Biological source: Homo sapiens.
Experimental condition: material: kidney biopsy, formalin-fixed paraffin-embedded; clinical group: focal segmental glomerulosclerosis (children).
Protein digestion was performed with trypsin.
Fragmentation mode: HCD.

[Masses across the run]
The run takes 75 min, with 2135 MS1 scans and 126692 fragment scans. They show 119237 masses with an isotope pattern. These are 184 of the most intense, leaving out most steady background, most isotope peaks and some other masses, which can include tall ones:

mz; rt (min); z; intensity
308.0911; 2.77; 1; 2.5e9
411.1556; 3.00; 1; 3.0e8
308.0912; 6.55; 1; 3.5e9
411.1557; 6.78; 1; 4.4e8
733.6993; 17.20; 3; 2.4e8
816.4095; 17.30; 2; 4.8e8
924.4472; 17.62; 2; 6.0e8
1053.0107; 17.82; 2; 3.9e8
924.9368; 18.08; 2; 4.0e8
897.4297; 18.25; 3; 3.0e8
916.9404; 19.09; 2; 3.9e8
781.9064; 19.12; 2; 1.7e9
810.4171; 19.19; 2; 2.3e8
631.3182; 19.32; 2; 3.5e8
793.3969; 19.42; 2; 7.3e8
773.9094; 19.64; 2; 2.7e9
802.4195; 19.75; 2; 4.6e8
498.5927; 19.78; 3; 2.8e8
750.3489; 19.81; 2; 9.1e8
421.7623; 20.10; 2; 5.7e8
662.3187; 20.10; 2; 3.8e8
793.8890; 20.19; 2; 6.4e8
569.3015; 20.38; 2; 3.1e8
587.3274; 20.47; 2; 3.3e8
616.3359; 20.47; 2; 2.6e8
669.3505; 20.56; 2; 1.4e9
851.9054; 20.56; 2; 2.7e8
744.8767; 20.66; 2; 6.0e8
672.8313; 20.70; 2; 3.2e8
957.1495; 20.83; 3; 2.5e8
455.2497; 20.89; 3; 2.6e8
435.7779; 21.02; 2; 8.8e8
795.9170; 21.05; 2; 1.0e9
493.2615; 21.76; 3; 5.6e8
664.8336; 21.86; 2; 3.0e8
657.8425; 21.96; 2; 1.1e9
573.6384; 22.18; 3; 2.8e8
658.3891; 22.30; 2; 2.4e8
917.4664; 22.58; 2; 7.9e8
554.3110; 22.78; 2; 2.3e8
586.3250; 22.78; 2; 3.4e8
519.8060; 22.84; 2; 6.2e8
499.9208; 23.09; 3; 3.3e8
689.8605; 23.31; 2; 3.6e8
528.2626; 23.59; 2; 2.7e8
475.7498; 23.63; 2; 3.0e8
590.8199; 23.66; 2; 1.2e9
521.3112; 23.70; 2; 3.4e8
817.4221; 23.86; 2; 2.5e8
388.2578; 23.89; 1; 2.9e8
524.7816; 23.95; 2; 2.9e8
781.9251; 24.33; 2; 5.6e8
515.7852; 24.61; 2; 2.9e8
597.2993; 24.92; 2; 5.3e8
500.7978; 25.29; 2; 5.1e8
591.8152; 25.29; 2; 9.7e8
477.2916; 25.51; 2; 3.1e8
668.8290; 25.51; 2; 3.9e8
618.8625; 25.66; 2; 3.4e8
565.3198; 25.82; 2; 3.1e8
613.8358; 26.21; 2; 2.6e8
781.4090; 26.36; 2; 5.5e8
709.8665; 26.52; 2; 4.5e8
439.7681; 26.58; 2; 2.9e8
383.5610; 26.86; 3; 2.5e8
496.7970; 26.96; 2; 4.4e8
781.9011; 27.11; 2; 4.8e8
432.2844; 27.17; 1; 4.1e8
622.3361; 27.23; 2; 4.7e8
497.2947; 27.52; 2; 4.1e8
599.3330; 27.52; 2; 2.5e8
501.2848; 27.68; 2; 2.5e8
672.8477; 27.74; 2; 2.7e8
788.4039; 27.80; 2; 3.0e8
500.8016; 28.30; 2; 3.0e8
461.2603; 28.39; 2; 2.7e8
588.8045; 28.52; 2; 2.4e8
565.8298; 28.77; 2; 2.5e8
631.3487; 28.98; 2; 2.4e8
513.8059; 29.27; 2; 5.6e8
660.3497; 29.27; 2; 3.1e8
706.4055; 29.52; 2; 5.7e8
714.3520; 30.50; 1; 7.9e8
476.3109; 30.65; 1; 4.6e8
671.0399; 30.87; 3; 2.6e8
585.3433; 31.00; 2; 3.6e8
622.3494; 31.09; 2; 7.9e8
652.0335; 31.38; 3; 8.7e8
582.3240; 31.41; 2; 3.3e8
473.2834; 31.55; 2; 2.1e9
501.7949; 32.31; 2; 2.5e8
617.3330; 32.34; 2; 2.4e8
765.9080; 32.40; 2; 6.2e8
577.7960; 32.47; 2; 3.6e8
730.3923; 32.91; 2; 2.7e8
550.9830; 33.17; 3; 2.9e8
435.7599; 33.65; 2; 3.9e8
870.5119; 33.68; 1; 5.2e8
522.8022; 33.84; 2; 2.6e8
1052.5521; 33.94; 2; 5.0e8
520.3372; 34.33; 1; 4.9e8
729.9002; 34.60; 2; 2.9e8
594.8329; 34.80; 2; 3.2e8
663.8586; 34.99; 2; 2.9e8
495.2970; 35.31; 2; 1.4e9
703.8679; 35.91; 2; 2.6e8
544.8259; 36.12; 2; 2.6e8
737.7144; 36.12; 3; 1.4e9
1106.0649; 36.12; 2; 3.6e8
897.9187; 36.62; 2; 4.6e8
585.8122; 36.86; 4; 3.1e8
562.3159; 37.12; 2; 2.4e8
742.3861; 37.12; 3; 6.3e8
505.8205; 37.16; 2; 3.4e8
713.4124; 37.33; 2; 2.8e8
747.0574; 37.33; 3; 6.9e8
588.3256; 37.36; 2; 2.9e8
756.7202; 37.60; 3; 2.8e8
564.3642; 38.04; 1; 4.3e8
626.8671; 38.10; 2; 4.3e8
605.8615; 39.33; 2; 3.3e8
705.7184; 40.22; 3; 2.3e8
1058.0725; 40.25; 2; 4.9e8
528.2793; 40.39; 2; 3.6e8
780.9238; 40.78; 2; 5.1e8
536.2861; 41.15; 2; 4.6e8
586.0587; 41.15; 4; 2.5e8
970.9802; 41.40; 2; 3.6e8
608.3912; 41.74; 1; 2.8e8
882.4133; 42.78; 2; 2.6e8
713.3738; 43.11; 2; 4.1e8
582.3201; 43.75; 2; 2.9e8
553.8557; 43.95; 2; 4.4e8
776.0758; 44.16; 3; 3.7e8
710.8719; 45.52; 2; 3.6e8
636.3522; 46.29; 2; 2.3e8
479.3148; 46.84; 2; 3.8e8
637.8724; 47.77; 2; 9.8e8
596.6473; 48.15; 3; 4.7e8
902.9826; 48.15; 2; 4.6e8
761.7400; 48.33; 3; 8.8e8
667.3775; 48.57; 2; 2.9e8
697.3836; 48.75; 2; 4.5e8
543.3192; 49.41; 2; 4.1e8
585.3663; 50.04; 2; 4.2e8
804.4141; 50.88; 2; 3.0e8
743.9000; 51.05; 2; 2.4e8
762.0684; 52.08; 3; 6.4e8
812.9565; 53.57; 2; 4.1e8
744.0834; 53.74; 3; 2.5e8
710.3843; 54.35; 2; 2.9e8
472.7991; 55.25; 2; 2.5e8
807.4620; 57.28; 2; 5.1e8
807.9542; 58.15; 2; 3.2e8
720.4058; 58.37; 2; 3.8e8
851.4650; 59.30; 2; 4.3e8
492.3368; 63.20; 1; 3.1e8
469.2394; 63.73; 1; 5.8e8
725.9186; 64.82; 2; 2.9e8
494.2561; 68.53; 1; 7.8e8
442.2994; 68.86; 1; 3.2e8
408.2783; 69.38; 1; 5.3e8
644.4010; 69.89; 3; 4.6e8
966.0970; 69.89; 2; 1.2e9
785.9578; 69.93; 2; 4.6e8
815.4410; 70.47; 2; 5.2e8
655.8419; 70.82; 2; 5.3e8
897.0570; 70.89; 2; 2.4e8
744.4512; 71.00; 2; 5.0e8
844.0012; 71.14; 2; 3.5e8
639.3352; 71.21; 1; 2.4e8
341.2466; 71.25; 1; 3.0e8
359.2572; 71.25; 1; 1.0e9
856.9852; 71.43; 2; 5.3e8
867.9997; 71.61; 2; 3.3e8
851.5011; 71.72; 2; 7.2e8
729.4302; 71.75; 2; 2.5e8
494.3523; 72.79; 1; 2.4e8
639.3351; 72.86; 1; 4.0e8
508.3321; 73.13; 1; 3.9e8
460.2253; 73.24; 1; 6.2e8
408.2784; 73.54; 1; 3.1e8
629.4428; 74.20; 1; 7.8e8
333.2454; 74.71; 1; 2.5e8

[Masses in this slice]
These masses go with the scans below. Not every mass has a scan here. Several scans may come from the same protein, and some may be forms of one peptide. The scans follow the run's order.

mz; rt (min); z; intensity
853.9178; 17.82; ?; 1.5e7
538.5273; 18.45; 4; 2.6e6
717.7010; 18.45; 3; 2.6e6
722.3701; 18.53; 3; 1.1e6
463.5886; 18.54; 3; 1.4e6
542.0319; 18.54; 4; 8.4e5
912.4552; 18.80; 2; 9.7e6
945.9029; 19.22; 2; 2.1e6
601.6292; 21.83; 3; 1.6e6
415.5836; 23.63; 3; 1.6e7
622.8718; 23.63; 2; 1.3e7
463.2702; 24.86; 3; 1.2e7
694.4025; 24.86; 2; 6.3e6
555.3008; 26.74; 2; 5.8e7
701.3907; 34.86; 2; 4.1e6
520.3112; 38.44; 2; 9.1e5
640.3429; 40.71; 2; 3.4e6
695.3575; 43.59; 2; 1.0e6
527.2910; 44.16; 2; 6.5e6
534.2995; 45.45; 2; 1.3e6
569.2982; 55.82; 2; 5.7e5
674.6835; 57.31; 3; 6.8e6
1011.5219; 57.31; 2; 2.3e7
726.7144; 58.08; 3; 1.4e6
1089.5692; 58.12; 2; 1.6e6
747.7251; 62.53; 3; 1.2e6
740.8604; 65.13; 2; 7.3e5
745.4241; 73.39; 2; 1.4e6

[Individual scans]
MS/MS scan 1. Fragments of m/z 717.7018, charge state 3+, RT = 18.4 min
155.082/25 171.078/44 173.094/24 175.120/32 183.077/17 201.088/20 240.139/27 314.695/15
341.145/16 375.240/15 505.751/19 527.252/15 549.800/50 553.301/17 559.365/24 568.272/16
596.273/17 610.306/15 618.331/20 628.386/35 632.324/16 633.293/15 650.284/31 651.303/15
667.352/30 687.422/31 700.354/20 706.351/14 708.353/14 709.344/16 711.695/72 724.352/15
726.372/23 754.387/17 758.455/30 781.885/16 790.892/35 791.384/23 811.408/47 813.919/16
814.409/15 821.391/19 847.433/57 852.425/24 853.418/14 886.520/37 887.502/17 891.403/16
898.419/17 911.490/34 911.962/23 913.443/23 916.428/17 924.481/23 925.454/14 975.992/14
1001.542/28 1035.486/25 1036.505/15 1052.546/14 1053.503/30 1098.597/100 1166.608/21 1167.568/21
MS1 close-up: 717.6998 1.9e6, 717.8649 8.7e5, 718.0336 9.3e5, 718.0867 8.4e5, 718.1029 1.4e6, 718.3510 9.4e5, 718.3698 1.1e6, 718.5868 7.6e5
Explained peaks: 1098.597: y10; 711.695: p-H2O+++; 847.433: y15++; 549.800: y10++; 886.520: y8; 790.892: y14++; 911.490: y16++; 175.120: y1; 687.422: y6; 758.455: y7; 1053.503: b9; 1001.542: y9; 1035.486: b9-H2O; 559.365: y5; 173.094: a2; 726.372: y13++; 618.331: y11++; 700.354: b6; 201.088: b2; 183.077: b2-H2O; 916.428: b8; 898.419: b8-H2O; 553.301: b5-H2O; 781.885: y14-H2O++; 341.145: internal PDQ; 527.252: b9++; 633.293: b11++; 375.240: y3; 975.992: y17++
Proposed peptide: EAEKLESEHPDQAQAILSR, probability 99%

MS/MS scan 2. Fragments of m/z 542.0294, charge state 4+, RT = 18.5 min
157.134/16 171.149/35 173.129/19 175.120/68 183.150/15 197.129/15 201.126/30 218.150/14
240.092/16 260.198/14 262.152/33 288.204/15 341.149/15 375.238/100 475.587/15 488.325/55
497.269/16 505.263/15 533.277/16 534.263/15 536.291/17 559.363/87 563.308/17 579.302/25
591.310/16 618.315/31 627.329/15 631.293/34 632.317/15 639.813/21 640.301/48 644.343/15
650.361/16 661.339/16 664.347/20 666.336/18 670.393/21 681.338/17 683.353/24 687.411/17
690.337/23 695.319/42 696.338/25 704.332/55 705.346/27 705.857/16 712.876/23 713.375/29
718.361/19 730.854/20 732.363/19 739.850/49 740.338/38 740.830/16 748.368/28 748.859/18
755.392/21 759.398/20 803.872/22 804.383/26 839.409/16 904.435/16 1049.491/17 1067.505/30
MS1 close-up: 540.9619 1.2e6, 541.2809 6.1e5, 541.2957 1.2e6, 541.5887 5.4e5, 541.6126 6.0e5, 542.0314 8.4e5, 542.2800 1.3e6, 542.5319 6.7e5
Explained peaks: 375.238: y3; 559.363: y5; 175.120: y1; 488.325: y4; 704.332: b12++; 739.850: b13++; 640.301: b11++; 695.319: b12-H2O++; 631.293: b11-H2O++; 262.152: y2; 1067.505: b9; 201.126: internal LS; 803.872: b14++; 670.393: y6-NH3; 730.854: b13-H2O++; 664.347: b18+++; 173.129: internal LS-CO; 687.411: y6; 1049.491: b9-H2O; 839.409: b15++; 341.149: internal PDQ; 534.263: b9++
Proposed peptide: EAEK(+14.02)LESEHPDQAQAILSR, probability 35% / E(+14.02)AEKLESEHPDQAQAILSR, probability 15% / EAEKLESE(+14.02)HPDQAQAILSR, probability 15% / EAEKLE(+14.02)SEHPDQAQAILSR, probability 15%

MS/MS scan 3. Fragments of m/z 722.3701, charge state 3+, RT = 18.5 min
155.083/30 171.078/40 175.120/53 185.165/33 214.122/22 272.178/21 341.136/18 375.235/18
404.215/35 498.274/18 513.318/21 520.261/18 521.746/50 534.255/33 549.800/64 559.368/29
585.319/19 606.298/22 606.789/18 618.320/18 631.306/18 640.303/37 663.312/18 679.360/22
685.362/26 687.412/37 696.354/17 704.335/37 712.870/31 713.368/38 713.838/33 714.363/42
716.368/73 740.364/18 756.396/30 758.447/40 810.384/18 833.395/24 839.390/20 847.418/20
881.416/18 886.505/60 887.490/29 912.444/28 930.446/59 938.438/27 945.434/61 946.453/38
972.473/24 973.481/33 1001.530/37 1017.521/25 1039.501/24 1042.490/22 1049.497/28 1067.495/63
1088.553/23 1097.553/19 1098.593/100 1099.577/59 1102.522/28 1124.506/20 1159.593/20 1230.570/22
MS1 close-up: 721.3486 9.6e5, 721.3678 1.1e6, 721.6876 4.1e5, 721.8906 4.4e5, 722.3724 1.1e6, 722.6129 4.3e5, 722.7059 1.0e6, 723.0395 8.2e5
Explained peaks: 1098.593: y10; 716.368: p-H2O+++; 549.800: y10++; 1067.495: b9; 886.505: y8; 930.446: b8; 175.120: y1; 714.363: b6; 758.447: y7; 704.335: b12++; 1001.530: y9; 687.412: y6; 640.303: b11++; 534.255: b9++; 1049.497: b9-H2O; 912.444: b8-H2O; 1039.501: a9; 847.418: y15++; 839.390: b15++; 585.319: b5; 618.320: y11++; 375.235: y3; 696.354: b6-H2O
Proposed peptide: EAEK(+14.02)LESEHPDQAQAILSR, probability 50% / E(+14.02)AEKLESEHPDQAQAILSR, probability 20% / EAE(+14.02)KLESEHPDQAQAILSR, probability 20%

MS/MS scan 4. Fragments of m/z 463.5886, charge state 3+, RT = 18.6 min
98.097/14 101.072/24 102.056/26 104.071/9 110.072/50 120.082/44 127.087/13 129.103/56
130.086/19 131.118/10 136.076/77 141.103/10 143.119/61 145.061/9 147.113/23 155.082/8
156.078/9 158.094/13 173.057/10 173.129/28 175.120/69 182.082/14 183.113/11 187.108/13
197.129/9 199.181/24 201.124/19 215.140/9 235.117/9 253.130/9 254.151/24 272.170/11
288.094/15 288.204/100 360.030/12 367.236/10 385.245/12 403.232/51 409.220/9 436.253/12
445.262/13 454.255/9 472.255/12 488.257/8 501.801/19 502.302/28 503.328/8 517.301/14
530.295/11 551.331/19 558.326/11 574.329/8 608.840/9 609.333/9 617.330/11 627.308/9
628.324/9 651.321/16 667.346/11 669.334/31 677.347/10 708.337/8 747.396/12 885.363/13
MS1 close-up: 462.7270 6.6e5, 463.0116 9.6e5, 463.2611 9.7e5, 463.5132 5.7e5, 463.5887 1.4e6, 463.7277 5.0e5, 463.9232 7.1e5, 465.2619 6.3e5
Explained peaks: 288.204: y2; 175.120: y1; 102.056: imm. E; 501.801: y9++; 551.331: y10++; 517.301: y5; 158.094: y1-NH3; 445.262: y8++; 436.253: y8-H2O++; 747.396: y7; 173.057: b2; 608.840: y11++; 145.061: a2
Proposed peptide: DGDVIK(+14.02)TEGATLR, probability 85%

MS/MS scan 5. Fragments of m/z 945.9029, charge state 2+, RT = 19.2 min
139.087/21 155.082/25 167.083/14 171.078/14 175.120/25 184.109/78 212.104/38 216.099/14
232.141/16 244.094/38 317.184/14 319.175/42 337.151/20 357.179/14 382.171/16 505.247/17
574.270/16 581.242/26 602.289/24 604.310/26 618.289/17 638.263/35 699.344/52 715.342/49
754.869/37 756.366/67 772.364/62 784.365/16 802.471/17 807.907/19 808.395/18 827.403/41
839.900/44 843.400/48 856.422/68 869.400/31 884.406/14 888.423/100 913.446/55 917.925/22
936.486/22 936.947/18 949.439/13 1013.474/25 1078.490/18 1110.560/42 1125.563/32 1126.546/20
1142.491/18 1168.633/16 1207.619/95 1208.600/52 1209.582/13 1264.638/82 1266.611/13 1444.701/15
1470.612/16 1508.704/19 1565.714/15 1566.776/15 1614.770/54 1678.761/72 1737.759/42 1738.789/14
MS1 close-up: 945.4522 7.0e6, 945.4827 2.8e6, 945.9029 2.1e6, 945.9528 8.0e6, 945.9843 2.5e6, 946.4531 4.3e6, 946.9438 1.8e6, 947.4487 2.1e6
Explained peaks: 244.094: b2; 175.120: y1; 1142.491: y8; 1078.490: y8-CH4SO; 357.179: b3; 216.099: a2; 884.406: y6; 949.439: y7-CH4SO
Proposed peptide: NEIDNYEEDYQK(+27.99)M(+15.99)R, probability 40%

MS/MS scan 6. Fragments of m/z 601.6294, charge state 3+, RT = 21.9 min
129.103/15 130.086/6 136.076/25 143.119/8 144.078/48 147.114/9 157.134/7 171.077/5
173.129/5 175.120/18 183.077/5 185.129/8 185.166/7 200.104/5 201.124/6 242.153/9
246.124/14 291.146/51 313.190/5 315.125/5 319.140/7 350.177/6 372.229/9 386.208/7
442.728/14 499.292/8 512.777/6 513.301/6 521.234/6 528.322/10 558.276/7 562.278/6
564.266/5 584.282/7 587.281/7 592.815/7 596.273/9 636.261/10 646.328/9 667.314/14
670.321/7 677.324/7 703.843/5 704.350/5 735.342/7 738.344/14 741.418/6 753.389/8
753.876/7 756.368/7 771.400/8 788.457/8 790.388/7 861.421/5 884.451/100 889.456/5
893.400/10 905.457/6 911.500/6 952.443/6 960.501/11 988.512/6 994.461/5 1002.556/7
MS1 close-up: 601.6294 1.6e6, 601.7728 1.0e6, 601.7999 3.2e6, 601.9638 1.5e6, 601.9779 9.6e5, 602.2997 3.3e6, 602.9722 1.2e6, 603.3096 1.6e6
Explained peaks: nothing assigned
Proposed peptide: no confident match

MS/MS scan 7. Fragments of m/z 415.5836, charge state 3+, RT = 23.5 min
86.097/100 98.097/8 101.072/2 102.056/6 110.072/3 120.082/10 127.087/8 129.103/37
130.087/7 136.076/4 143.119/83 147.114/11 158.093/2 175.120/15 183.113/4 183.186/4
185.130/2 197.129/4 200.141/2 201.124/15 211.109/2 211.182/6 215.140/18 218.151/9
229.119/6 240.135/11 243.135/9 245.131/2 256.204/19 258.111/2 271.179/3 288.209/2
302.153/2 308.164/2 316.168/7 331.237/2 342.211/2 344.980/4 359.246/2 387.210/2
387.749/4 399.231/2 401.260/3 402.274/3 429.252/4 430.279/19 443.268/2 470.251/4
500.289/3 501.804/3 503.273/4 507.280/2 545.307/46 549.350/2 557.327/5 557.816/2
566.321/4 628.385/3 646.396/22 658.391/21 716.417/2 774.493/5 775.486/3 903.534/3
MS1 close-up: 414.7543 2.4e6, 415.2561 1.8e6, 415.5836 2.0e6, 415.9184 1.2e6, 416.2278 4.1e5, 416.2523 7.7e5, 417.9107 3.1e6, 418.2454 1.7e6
Explained peaks: 86.097: imm. L/I; 129.103: y1-H2O; 646.396: y6; 215.140: a2; 201.124: y2-NH3; 147.114: y1; 120.082: imm. F; 243.135: b2; 218.151: y2; 316.168: internal PFA; 130.087: y1-NH3; 102.056: imm. E; 557.327: y10-H2O++; 774.493: y7; 429.252: internal PFAI; 566.321: y10++; 387.749: y7++; 903.534: y8; 500.289: internal PFAIA; 402.274: y4; 501.804: y9++; 549.350: y5; 331.237: y3; 557.816: y10-NH3++; 443.268: y8-H2O++; 200.141: y2-H2O
Proposed peptide: IEVEKPFAIAK, probability 99%

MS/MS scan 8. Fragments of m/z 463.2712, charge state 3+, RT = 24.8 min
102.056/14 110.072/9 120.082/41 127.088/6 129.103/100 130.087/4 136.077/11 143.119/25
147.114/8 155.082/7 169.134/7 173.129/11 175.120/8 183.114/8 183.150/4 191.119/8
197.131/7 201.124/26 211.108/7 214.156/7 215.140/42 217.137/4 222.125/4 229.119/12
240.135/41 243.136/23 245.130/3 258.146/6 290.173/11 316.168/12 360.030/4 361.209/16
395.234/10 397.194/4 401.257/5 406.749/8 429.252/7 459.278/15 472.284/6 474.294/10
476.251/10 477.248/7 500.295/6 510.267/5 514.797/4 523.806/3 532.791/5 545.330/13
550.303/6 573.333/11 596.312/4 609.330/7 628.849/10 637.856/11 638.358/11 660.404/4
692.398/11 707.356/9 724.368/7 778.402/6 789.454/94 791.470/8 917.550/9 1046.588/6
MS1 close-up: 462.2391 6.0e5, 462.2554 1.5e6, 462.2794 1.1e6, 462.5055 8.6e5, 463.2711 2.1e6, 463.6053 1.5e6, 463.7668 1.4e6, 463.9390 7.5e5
Against scan 7, the neutral mass is about 143.06 Da heavier. Shared peaks include that scan's b2. Moved by the same mass: that scan's y1 to 290.173 (y2 here), y2 to 361.209 (y3 here), y3 to 474.294 (y4 here), y4 to 545.330 (y5 here), y5 to 692.398 (y6 here).
Explained peaks: 789.454: y7; 215.140: a2; 120.082: imm. F; 240.135: internal EK-H2O; 201.124: internal EV-CO; 243.136: b2; 361.209: y3; 459.278: y8++; 102.056: imm. E; 545.330: y5; 229.119: internal EV; 316.168: internal PFA; 638.358: y11++ 13C; 290.173: y2; 573.333: y10++; 692.398: y6; 637.856: y11++; 395.234: y7++; 628.849: y11-H2O++; 474.294: y4; 917.550: y8; 214.156: internal AK(+14.02); 211.108: internal EV-H2O; 429.252: internal PFAI; 258.146: internal EK; 1046.588: y9; 217.137: internal PF-CO; 514.797: y9-H2O++; 523.806: y9++; 245.130: internal PF
Proposed peptide: IEVEKPFAIAK(+14.02)E, probability 65% / IEVEKPFAIAKE(+14.02), probability 25%

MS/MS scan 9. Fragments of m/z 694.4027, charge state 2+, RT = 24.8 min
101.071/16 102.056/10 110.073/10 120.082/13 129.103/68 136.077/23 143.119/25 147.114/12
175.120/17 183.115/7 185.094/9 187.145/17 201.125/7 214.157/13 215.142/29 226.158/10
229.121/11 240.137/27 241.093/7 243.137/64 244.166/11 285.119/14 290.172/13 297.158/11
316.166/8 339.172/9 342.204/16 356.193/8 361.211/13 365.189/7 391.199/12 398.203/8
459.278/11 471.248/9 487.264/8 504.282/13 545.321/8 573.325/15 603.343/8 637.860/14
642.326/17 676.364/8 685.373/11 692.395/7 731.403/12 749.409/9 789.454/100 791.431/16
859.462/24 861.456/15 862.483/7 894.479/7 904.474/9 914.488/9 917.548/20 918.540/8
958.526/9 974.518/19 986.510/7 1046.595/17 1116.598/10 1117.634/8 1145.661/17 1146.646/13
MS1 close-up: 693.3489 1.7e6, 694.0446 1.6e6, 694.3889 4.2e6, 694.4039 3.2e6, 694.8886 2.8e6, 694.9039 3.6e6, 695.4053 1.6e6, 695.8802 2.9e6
Against scan 7, this peptide measures about 143.06 Da heavier. The peaks in common include scan 7's b2. Moved by the same mass, divided by the ion's charge: that scan's y1 to 290.172 (y2 here), y2 to 361.211 (y3 here), y6 to 789.454 (y7 here), y7 to 917.548 (y8 here), y7++ to 459.278 (y8++ here).
Explained peaks: 789.454: y7; 243.137: b2; 215.142: a2; 917.548: y8; 1046.595: y9; 1145.661: y10; 342.204: b3; 637.860: y11++; 120.082: imm. F; 290.172: y2; 361.211: y3; 459.278: y8++; 102.056: imm. E; 471.248: b4; 316.166: internal PFA; 692.395: y6
Proposed peptide: IEVEKPFAIAK(+14.02)E, probability 65% / IEVEKPFAIAKE(+14.02), probability 25%

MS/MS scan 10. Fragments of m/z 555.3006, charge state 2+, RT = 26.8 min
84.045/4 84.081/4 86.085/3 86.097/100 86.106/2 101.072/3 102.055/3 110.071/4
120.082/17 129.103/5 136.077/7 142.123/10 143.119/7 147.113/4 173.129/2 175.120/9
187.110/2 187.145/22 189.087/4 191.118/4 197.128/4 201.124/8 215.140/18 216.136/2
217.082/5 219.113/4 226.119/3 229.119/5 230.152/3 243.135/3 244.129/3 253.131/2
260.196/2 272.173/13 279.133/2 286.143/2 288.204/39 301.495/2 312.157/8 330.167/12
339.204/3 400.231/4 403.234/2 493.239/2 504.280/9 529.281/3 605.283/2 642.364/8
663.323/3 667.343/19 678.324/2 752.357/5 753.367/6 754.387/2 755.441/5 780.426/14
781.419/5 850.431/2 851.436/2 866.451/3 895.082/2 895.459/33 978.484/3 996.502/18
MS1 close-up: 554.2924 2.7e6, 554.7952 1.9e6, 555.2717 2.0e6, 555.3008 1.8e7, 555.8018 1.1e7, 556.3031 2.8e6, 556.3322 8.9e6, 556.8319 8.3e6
Explained peaks: 86.097: imm. L/I; 288.204: y2; 895.459: y7; 187.145: a2; 667.343: y5; 996.502: y8; 215.140: b2; 780.426: y6; 330.167: b3; 175.120: y1; 504.280: y4; 201.124: internal DL-CO; 312.157: b3-H2O; 136.077: imm. Y; 217.082: internal TD; 229.119: internal DL; 197.128: b2-H2O; 189.087: internal TD-CO; 978.484: y8-H2O; 244.129: y4-NH3++; 403.234: y3
Proposed peptide: ITDLYTDLR, probability 99%

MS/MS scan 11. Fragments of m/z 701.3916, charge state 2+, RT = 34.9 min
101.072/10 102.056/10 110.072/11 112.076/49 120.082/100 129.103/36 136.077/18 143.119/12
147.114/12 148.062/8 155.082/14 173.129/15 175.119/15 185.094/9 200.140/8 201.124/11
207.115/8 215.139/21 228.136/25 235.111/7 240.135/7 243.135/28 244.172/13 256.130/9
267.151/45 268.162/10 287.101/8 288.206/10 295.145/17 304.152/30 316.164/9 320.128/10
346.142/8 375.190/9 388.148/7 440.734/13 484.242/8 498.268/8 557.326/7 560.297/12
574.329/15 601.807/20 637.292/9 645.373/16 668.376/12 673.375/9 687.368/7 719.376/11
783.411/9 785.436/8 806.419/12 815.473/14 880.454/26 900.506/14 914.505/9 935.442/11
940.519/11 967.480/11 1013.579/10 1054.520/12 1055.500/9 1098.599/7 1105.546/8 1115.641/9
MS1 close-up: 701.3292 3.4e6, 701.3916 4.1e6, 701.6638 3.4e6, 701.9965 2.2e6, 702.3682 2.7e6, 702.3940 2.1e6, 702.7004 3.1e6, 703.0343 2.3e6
Explained peaks: 120.082: imm. F; 304.152: y2; 243.135: b2; 215.139: a2; 102.056: imm. E; 914.505: b8; 375.190: y3; 148.062: y1
Proposed peptide: IEVEKPFAIAK(+27.99)E, probability 40%

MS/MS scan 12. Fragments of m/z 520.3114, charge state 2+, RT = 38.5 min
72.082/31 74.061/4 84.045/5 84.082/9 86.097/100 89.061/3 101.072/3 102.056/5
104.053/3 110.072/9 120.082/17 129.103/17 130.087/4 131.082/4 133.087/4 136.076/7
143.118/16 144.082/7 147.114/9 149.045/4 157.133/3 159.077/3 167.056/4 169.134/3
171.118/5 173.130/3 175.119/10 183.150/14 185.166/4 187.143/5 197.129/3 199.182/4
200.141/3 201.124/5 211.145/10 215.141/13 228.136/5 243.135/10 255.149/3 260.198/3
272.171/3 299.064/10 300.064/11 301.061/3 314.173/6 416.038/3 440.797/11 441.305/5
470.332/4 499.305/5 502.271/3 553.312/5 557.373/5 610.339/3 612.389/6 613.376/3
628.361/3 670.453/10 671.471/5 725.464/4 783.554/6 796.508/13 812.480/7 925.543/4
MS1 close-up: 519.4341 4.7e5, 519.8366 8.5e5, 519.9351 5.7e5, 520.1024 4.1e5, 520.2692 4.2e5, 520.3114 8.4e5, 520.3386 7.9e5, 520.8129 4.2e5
Explained peaks: 86.097: imm. L/I; 72.082: imm. V; 175.119: y1; 812.480: y7; 84.045: imm. Q-NH3; 228.136: b2; 101.072: imm. Q; 628.361: y5; 200.141: a2
Proposed peptide: VQALGWPLR, probability 85%
Looks chimeric with: IEALLNLPR (2+), giving 243.135: b2; 272.171: y2; 314.173: b3; 725.464: y6; 796.508: y7; 925.543: y8

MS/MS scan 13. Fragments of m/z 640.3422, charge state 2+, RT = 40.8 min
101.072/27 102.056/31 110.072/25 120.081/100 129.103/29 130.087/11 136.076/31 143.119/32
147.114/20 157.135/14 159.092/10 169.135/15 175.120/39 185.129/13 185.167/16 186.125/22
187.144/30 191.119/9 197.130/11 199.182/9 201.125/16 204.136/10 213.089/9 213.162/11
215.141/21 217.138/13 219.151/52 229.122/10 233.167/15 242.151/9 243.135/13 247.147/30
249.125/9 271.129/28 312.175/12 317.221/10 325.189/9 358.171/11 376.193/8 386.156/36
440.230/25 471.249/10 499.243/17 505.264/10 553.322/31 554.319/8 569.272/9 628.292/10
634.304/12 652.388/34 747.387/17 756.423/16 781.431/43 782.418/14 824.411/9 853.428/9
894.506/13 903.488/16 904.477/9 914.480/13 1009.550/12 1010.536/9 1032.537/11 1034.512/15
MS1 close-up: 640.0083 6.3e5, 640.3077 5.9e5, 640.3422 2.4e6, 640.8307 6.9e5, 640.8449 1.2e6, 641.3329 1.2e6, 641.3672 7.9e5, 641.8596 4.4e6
Explained peaks: 781.431: y6; 175.120: y1; 386.156: b3; 652.388: y5; 553.322: y4; 102.056: imm. E; 271.129: b2; 101.072: imm. Q; 110.072: imm. H; 440.230: y3; 499.243: b4; 894.506: y7; 243.135: a2; 312.175: y2; 1009.550: y8; 471.249: a4; 628.292: b5
Proposed peptide: (+27.99)-LEDLEVIQHR, probability 90%

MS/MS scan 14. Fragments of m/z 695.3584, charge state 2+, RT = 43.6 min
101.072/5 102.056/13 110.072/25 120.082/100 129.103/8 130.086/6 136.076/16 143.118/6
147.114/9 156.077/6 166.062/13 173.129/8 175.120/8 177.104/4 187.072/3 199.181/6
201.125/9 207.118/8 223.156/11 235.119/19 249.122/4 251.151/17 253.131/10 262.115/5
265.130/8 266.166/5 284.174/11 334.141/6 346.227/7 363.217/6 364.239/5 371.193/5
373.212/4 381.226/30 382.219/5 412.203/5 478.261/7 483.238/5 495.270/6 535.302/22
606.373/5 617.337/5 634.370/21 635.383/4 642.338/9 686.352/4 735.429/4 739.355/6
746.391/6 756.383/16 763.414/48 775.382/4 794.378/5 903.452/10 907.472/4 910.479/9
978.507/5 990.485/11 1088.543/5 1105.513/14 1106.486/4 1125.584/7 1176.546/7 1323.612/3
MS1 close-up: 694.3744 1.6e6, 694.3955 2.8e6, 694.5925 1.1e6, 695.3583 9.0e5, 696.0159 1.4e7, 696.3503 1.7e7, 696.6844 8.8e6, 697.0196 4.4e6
Explained peaks: 120.082: imm. F; 110.072: imm. H; 102.056: imm. E; 166.062: b1; 265.130: b2; 175.120: y1; 1125.584: y9; 794.378: y6; 483.238: b4; 978.507: y8; 101.072: imm. Q; 412.203: b3; 907.472: y7; 686.352: p-H2O++
Proposed peptide: (+27.99)-HVFAIFNTEQR, probability 55%

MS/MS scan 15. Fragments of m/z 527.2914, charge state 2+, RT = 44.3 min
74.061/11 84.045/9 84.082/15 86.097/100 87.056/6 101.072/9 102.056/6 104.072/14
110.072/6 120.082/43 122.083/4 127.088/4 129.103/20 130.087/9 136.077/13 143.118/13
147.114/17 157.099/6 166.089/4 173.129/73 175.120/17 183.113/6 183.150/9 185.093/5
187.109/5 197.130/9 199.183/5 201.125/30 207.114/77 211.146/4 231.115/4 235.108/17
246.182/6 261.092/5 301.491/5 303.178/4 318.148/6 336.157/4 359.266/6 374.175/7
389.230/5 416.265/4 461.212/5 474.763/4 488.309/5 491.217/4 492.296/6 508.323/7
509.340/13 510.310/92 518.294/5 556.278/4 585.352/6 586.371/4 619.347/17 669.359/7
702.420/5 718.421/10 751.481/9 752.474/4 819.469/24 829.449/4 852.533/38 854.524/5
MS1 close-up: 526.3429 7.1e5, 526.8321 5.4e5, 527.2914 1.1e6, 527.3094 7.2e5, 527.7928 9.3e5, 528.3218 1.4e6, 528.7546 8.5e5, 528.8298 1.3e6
Explained peaks: 86.097: imm. L/I; 207.114: a2; 120.082: imm. F; 819.469: y7; 129.103: y1-H2O; 619.347: y5; 235.108: b2; 147.114: y1; 84.082: imm. K-NH3; 74.061: imm. T; 718.421: y6; 84.045: imm. E-H2O; 130.087: y1-NH3; 374.175: internal MEL; 246.182: y2; 102.056: imm. E; 318.148: b3-H2O; 359.266: y3; 488.309: y4; 474.763: y8-H2O++; 336.157: b3
Proposed peptide: SFTVMELVK, probability 99%

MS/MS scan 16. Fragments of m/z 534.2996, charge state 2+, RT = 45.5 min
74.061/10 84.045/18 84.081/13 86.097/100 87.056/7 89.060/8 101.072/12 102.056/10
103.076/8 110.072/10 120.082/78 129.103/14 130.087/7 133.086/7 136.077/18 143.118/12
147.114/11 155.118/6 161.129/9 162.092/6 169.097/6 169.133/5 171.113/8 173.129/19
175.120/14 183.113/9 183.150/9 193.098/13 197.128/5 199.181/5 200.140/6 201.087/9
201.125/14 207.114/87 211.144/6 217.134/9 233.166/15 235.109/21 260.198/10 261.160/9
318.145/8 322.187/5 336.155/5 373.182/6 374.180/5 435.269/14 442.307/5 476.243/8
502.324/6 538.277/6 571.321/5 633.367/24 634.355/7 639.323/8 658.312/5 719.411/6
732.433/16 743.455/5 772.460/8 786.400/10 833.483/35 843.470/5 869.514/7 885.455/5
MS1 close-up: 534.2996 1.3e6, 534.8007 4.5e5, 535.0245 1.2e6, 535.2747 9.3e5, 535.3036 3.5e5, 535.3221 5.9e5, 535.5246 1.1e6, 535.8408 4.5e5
Compared with scan 15, the neutral mass is about 14.02 Da heavier. The peaks in common include that scan's b2, b3 and y1. Shifted by that mass: scan 15's y4 to 502.324, y5 to 633.367, y6 to 732.433, y7 to 833.483.
Explained peaks: 86.097: imm. L/I; 207.114: a2; 120.082: imm. F; 833.483: y7; 633.367: y5; 235.109: b2; 173.129: internal TV-CO; 732.433: y6; 201.125: internal TV; 129.103: y1-H2O; 84.081: imm. K-NH3; 147.114: y1; 74.061: imm. T; 183.113: internal TV-H2O; 318.145: b3-H2O; 130.087: y1-NH3; 502.324: y4; 336.155: b3
Proposed peptide: SFTVME(+14.02)LVK, probability 55% / SFTVMELVK(+14.02), probability 15%

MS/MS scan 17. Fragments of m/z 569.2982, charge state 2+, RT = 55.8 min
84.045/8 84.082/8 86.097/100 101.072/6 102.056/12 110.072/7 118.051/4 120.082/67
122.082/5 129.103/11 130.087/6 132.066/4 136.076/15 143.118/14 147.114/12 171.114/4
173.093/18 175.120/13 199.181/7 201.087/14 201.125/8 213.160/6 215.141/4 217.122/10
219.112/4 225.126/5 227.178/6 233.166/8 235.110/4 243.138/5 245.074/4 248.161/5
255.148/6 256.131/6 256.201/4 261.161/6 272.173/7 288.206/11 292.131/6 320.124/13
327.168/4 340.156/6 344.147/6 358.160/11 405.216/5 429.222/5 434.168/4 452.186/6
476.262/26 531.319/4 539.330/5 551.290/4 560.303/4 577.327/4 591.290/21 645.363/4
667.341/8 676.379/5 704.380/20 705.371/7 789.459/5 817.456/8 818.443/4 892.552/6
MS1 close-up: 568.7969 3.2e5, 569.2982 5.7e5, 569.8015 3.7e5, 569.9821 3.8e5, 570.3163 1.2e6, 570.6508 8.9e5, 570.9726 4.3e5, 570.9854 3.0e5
Against scan 10, this peptide measures about 28.00 Da heavier. The peaks in common include that scan's y1, y2 and y5. Shifted by that mass: scan 10's b2 to 243.138, b3 to 358.160.
Explained peaks: 86.097: imm. L/I; 136.076: imm. Y; 175.120: y1; 288.206: y2; 358.160: b3; 667.341: y5; 340.156: b3-H2O; 243.138: b2; 225.126: b2-H2O; 215.141: a2
Proposed peptide: (+27.99)-ITDLYTDLR, probability 50%

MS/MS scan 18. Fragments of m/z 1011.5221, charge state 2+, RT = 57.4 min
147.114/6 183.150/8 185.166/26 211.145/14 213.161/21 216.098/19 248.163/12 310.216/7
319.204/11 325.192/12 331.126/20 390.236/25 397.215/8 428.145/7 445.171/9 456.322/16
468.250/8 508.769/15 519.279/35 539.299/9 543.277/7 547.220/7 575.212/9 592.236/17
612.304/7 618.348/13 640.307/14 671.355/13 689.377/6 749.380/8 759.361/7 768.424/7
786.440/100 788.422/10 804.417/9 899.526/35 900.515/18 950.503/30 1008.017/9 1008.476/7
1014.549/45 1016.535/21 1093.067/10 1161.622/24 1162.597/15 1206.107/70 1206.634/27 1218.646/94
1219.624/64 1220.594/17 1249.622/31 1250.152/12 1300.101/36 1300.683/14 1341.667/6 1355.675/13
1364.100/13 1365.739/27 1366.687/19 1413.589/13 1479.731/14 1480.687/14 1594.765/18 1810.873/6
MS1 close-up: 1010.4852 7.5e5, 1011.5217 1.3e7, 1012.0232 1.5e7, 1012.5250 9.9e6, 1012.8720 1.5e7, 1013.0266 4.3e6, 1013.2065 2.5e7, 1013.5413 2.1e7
Explained peaks: 786.440: y8; 1218.646: y12; 1014.549: y10; 519.279: y5; 899.526: y9; 185.166: a2; 390.236: y4; 1161.622: y11; 213.161: b2; 331.126: internal SQD; 216.098: internal SQ; 1594.765: y15; 211.145: internal LP; 1479.731: y14; 618.348: y6; 248.163: y2; 319.204: y3; 445.171: internal SQDN; 468.250: internal PAVEA; 183.150: internal LP-CO; 768.424: y8-H2O; 543.277: b5; 1008.476: b9; 689.377: y7; 147.114: y1
Proposed peptide: LVSQDNFGFDLPAVEAATK, probability 99%

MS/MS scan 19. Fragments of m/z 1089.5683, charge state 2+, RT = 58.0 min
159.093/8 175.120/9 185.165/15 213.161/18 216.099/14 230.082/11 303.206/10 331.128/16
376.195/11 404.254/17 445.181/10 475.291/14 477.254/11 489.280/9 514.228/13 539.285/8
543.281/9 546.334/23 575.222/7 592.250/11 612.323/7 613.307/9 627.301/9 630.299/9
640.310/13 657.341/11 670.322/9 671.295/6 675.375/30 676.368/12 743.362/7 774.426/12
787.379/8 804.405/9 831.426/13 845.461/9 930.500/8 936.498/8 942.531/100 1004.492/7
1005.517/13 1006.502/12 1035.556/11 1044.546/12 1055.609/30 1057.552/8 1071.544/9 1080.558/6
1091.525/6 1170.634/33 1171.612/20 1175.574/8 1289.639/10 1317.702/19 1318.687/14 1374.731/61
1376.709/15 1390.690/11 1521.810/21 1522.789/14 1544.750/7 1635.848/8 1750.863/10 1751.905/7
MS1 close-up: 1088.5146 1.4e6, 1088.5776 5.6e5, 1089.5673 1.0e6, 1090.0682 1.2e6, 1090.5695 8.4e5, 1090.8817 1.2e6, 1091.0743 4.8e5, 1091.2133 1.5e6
Compared with scan 18, the neutral mass is about 156.09 Da heavier. The peaks in common include that scan's b2 and b5. Shifted by that mass: scan 18's y1 to 303.206 (y2 here), y2 to 404.254 (y3 here), y3 to 475.291 (y4 here), y4 to 546.334 (y5 here), y5 to 675.375 (y6 here).
Explained peaks: 942.531: y9; 1374.731: y13; 1170.634: y11; 1055.609: y10; 675.375: y6; 546.334: y5; 1521.810: y14; 1317.702: y12; 213.161: b2; 404.254: y3; 331.128: internal SQD; 185.165: a2; 475.291: y4; 216.099: internal SQ; 640.310: b6-NH3; 774.426: y7; 1750.863: y16; 303.206: y2; 845.461: y8; 543.281: b5; 804.405: b7; 539.285: internal PAVEAA; 787.379: b7-NH3; 1635.848: y15; 1080.558: p-H2O++
Proposed peptide: LVSQDNFGFDLPAVEAATK(+27.99)K, probability 85%

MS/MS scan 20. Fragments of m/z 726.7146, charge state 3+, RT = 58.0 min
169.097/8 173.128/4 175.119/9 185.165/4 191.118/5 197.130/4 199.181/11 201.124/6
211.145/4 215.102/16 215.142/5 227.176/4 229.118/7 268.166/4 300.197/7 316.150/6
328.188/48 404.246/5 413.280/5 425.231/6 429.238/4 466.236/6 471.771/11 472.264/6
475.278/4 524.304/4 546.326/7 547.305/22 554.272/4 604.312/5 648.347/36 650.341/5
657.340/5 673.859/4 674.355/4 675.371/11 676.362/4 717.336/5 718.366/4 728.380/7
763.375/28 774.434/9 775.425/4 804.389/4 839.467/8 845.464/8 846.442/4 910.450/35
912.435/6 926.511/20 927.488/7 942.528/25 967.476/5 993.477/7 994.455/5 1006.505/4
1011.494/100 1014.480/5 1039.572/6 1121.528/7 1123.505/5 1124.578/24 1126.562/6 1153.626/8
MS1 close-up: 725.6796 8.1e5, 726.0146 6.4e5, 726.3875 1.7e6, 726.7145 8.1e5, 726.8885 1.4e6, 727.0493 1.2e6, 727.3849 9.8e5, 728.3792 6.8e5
Same neutral mass as scan 19, at another charge and at about the same time. A modification may sit on another residue here, which would move the fragments between the two sites. The peaks in common include scan 19's b7, y3, y5, y6, y7, y8 and y9.
Explained peaks: 942.528: y9; 471.771: y9++; 675.371: y6; 774.434: y7; 1153.626: y11-NH3; 845.464: y8; 546.326: y5; 300.197: b3; 1123.505: b10; 404.246: y3; 650.341: y12-H2O++; 804.389: b7; 475.278: y4; 185.165: a2
Proposed peptide: LVSQDNFGFDLPAVEAATKK(+27.99), probability 65% / LVSQDNFGFDLPAVEAATK(+27.99)K, probability 25%

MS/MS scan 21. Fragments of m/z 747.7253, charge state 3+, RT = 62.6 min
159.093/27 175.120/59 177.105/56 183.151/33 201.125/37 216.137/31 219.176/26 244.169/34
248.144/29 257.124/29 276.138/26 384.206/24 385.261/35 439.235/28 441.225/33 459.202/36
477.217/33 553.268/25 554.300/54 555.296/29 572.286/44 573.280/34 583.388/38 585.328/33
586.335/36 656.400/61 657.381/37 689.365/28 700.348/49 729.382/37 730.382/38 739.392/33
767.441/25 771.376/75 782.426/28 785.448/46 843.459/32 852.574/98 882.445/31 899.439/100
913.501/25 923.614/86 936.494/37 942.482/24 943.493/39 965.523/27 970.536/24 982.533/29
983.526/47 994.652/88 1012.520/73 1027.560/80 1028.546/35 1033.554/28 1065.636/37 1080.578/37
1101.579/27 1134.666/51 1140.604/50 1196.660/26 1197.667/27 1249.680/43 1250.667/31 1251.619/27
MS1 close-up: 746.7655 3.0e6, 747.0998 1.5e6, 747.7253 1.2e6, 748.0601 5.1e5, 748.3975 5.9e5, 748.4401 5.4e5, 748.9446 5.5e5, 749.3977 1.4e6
Explained peaks: 899.439: y7; 771.376: y6; 1012.520: y8; 175.120: y1; 177.105: a1; 1140.604: y9; 700.348: y5; 983.526: y17++; 572.286: b5-H2O; 459.202: b4-H2O; 573.280: b5-NH3; 739.392: y12-H2O++; 441.225: y7-H2O++; 477.217: b4; 248.144: a2; 439.235: y3; 689.365: b6; 1251.619: y10-NH3; 1101.579: b10; 276.138: b2; 553.268: y4
Proposed peptide: (+57.02)-FANSLVGVQQQLQAFNTYR, probability 65%

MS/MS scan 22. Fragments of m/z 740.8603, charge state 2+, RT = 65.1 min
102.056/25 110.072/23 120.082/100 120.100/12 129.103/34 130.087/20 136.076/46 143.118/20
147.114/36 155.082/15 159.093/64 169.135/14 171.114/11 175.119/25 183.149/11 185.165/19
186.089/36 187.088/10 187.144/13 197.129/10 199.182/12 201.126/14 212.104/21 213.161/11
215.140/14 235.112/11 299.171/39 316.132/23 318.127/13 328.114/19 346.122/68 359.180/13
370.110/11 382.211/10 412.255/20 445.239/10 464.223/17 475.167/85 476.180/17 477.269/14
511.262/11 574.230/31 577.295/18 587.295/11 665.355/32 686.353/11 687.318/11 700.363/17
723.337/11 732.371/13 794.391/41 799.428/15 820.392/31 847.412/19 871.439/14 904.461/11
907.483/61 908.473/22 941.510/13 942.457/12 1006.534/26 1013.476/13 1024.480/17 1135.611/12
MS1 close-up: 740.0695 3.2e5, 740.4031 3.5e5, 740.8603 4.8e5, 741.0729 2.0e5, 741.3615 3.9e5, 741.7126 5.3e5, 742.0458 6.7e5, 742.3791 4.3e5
Explained peaks: 475.167: b3; 346.122: b2; 159.093: imm. W; 907.483: y8; 794.391: y7; 147.114: y1; 129.103: y1-H2O; 665.355: y6; 574.230: b4; 1006.534: y9; 102.056: imm. E; 130.087: y1-NH3; 328.114: b2-H2O; 477.269: y4; 318.127: a2; 687.318: b5; 445.239: y8-H2O++
Proposed peptide: (+27.99)-MWEVLESTTQTK, probability 85%

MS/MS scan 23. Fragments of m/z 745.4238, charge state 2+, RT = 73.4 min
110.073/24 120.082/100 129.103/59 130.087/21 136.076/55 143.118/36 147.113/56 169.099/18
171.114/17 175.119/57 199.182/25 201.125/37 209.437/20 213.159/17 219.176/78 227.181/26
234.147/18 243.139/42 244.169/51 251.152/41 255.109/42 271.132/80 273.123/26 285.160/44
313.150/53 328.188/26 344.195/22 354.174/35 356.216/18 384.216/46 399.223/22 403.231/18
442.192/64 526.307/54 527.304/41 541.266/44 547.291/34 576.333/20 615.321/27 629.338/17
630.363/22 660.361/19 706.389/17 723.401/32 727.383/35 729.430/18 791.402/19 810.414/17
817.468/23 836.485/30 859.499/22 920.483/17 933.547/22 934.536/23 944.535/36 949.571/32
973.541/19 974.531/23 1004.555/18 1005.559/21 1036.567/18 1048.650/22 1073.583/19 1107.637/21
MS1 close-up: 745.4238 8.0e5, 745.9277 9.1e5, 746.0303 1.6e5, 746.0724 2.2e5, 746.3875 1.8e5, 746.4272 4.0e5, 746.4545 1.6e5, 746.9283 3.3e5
Explained peaks: 120.082: imm. F; 442.192: b4; 129.103: y1-H2O; 147.113: y1; 313.150: b3; 285.160: a3; 541.266: b5; 949.571: y8; 723.401: y6; 836.485: y7; 1048.650: y9; 344.195: y3-H2O; 130.087: y1-NH3; 576.333: y5; 234.147: y2; 706.389: y6-NH3
Proposed peptide: (+27.99)-GNLEVLLFTIQSK, probability 90%

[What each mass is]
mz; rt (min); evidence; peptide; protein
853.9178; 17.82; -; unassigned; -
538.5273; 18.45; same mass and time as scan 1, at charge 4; EAEKLESEHPDQAQAILSR; SPTBN1
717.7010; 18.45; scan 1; EAEKLESEHPDQAQAILSR; SPTBN1
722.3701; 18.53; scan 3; EAEK(+14.02)LESEHPDQAQAILSR (site uncertain); SPTBN1
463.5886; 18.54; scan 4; DGDVIK(+14.02)TEGATLR; LACTB2
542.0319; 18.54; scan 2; EAEK(+14.02)LESEHPDQAQAILSR (only a guess); SPTBN1, if the peptide is right
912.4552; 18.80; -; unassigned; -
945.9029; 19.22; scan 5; NEIDNYEEDYQK(+27.99)M(+15.99)R (only a guess); SPTBN1, if the peptide is right
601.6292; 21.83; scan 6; unassigned; -
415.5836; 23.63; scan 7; IEVEKPFAIAK; PPIB
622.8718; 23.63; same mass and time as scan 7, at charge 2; IEVEKPFAIAK; PPIB
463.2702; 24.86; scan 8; IEVEKPFAIAK(+14.02)E (site uncertain); PPIB
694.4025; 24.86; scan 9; IEVEKPFAIAK(+14.02)E (site uncertain); PPIB
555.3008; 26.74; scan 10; ITDLYTDLR; SPTBN1
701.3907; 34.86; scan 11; IEVEKPFAIAK(+27.99)E (only a guess); PPIB, if the peptide is right
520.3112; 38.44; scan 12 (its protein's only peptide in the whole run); VQALGWPLR; ADAMTSL5 (rests on one peptide)
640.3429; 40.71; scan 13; (+27.99)-LEDLEVIQHR; SPTBN1
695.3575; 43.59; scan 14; (+27.99)-HVFAIFNTEQR (uncertain); DNM2, if the peptide is right
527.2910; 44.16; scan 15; SFTVMELVK; LACTB2
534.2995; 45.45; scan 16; SFTVME(+14.02)LVK (uncertain); LACTB2, if the peptide is right
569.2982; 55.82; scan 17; (+27.99)-ITDLYTDLR (uncertain); SPTBN1, if the peptide is right
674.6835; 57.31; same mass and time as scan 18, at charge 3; LVSQDNFGFDLPAVEAATK; SPTBN1
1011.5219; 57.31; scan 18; LVSQDNFGFDLPAVEAATK; SPTBN1
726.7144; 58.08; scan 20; LVSQDNFGFDLPAVEAATKK(+27.99) (site uncertain); SPTBN1
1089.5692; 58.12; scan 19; LVSQDNFGFDLPAVEAATK(+27.99)K; SPTBN1
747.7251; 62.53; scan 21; (+57.02)-FANSLVGVQQQLQAFNTYR (uncertain); SPTBN1, if the peptide is right
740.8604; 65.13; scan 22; (+27.99)-MWEVLESTTQTK; SPTBN1
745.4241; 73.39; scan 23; (+27.99)-GNLEVLLFTIQSK; SPTBN1 (or a close relative)

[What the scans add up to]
- Scans 1, 3, 10, 13, 18, 19, 20, 22 and 23: 7 peptides of Spectrin beta chain, non-erythrocytic 1 (SPTBN1, Q01082). These scans cover residues 75-83, 360-372, 444-463, 881-890, 1018-1036 and 1361-1372 of its 2364 residues. 1 of the peptides could also come from a close relative. Scans 2, 5, 17 and 21 may belong here too.
- Scans 4 and 15: 2 peptides of Endoribonuclease LACTB2 (LACTB2, Q53H82). These scans cover residues 126-138 and 235-243 of its 288 residues. Scan 16 may belong here too.
- Scans 7, 8 and 9: 2 peptides of Peptidyl-prolyl cis-trans isomerase B (PPIB, P23284). These scans cover residues 205-216 of its 216 residues. Scan 11 may belong here too.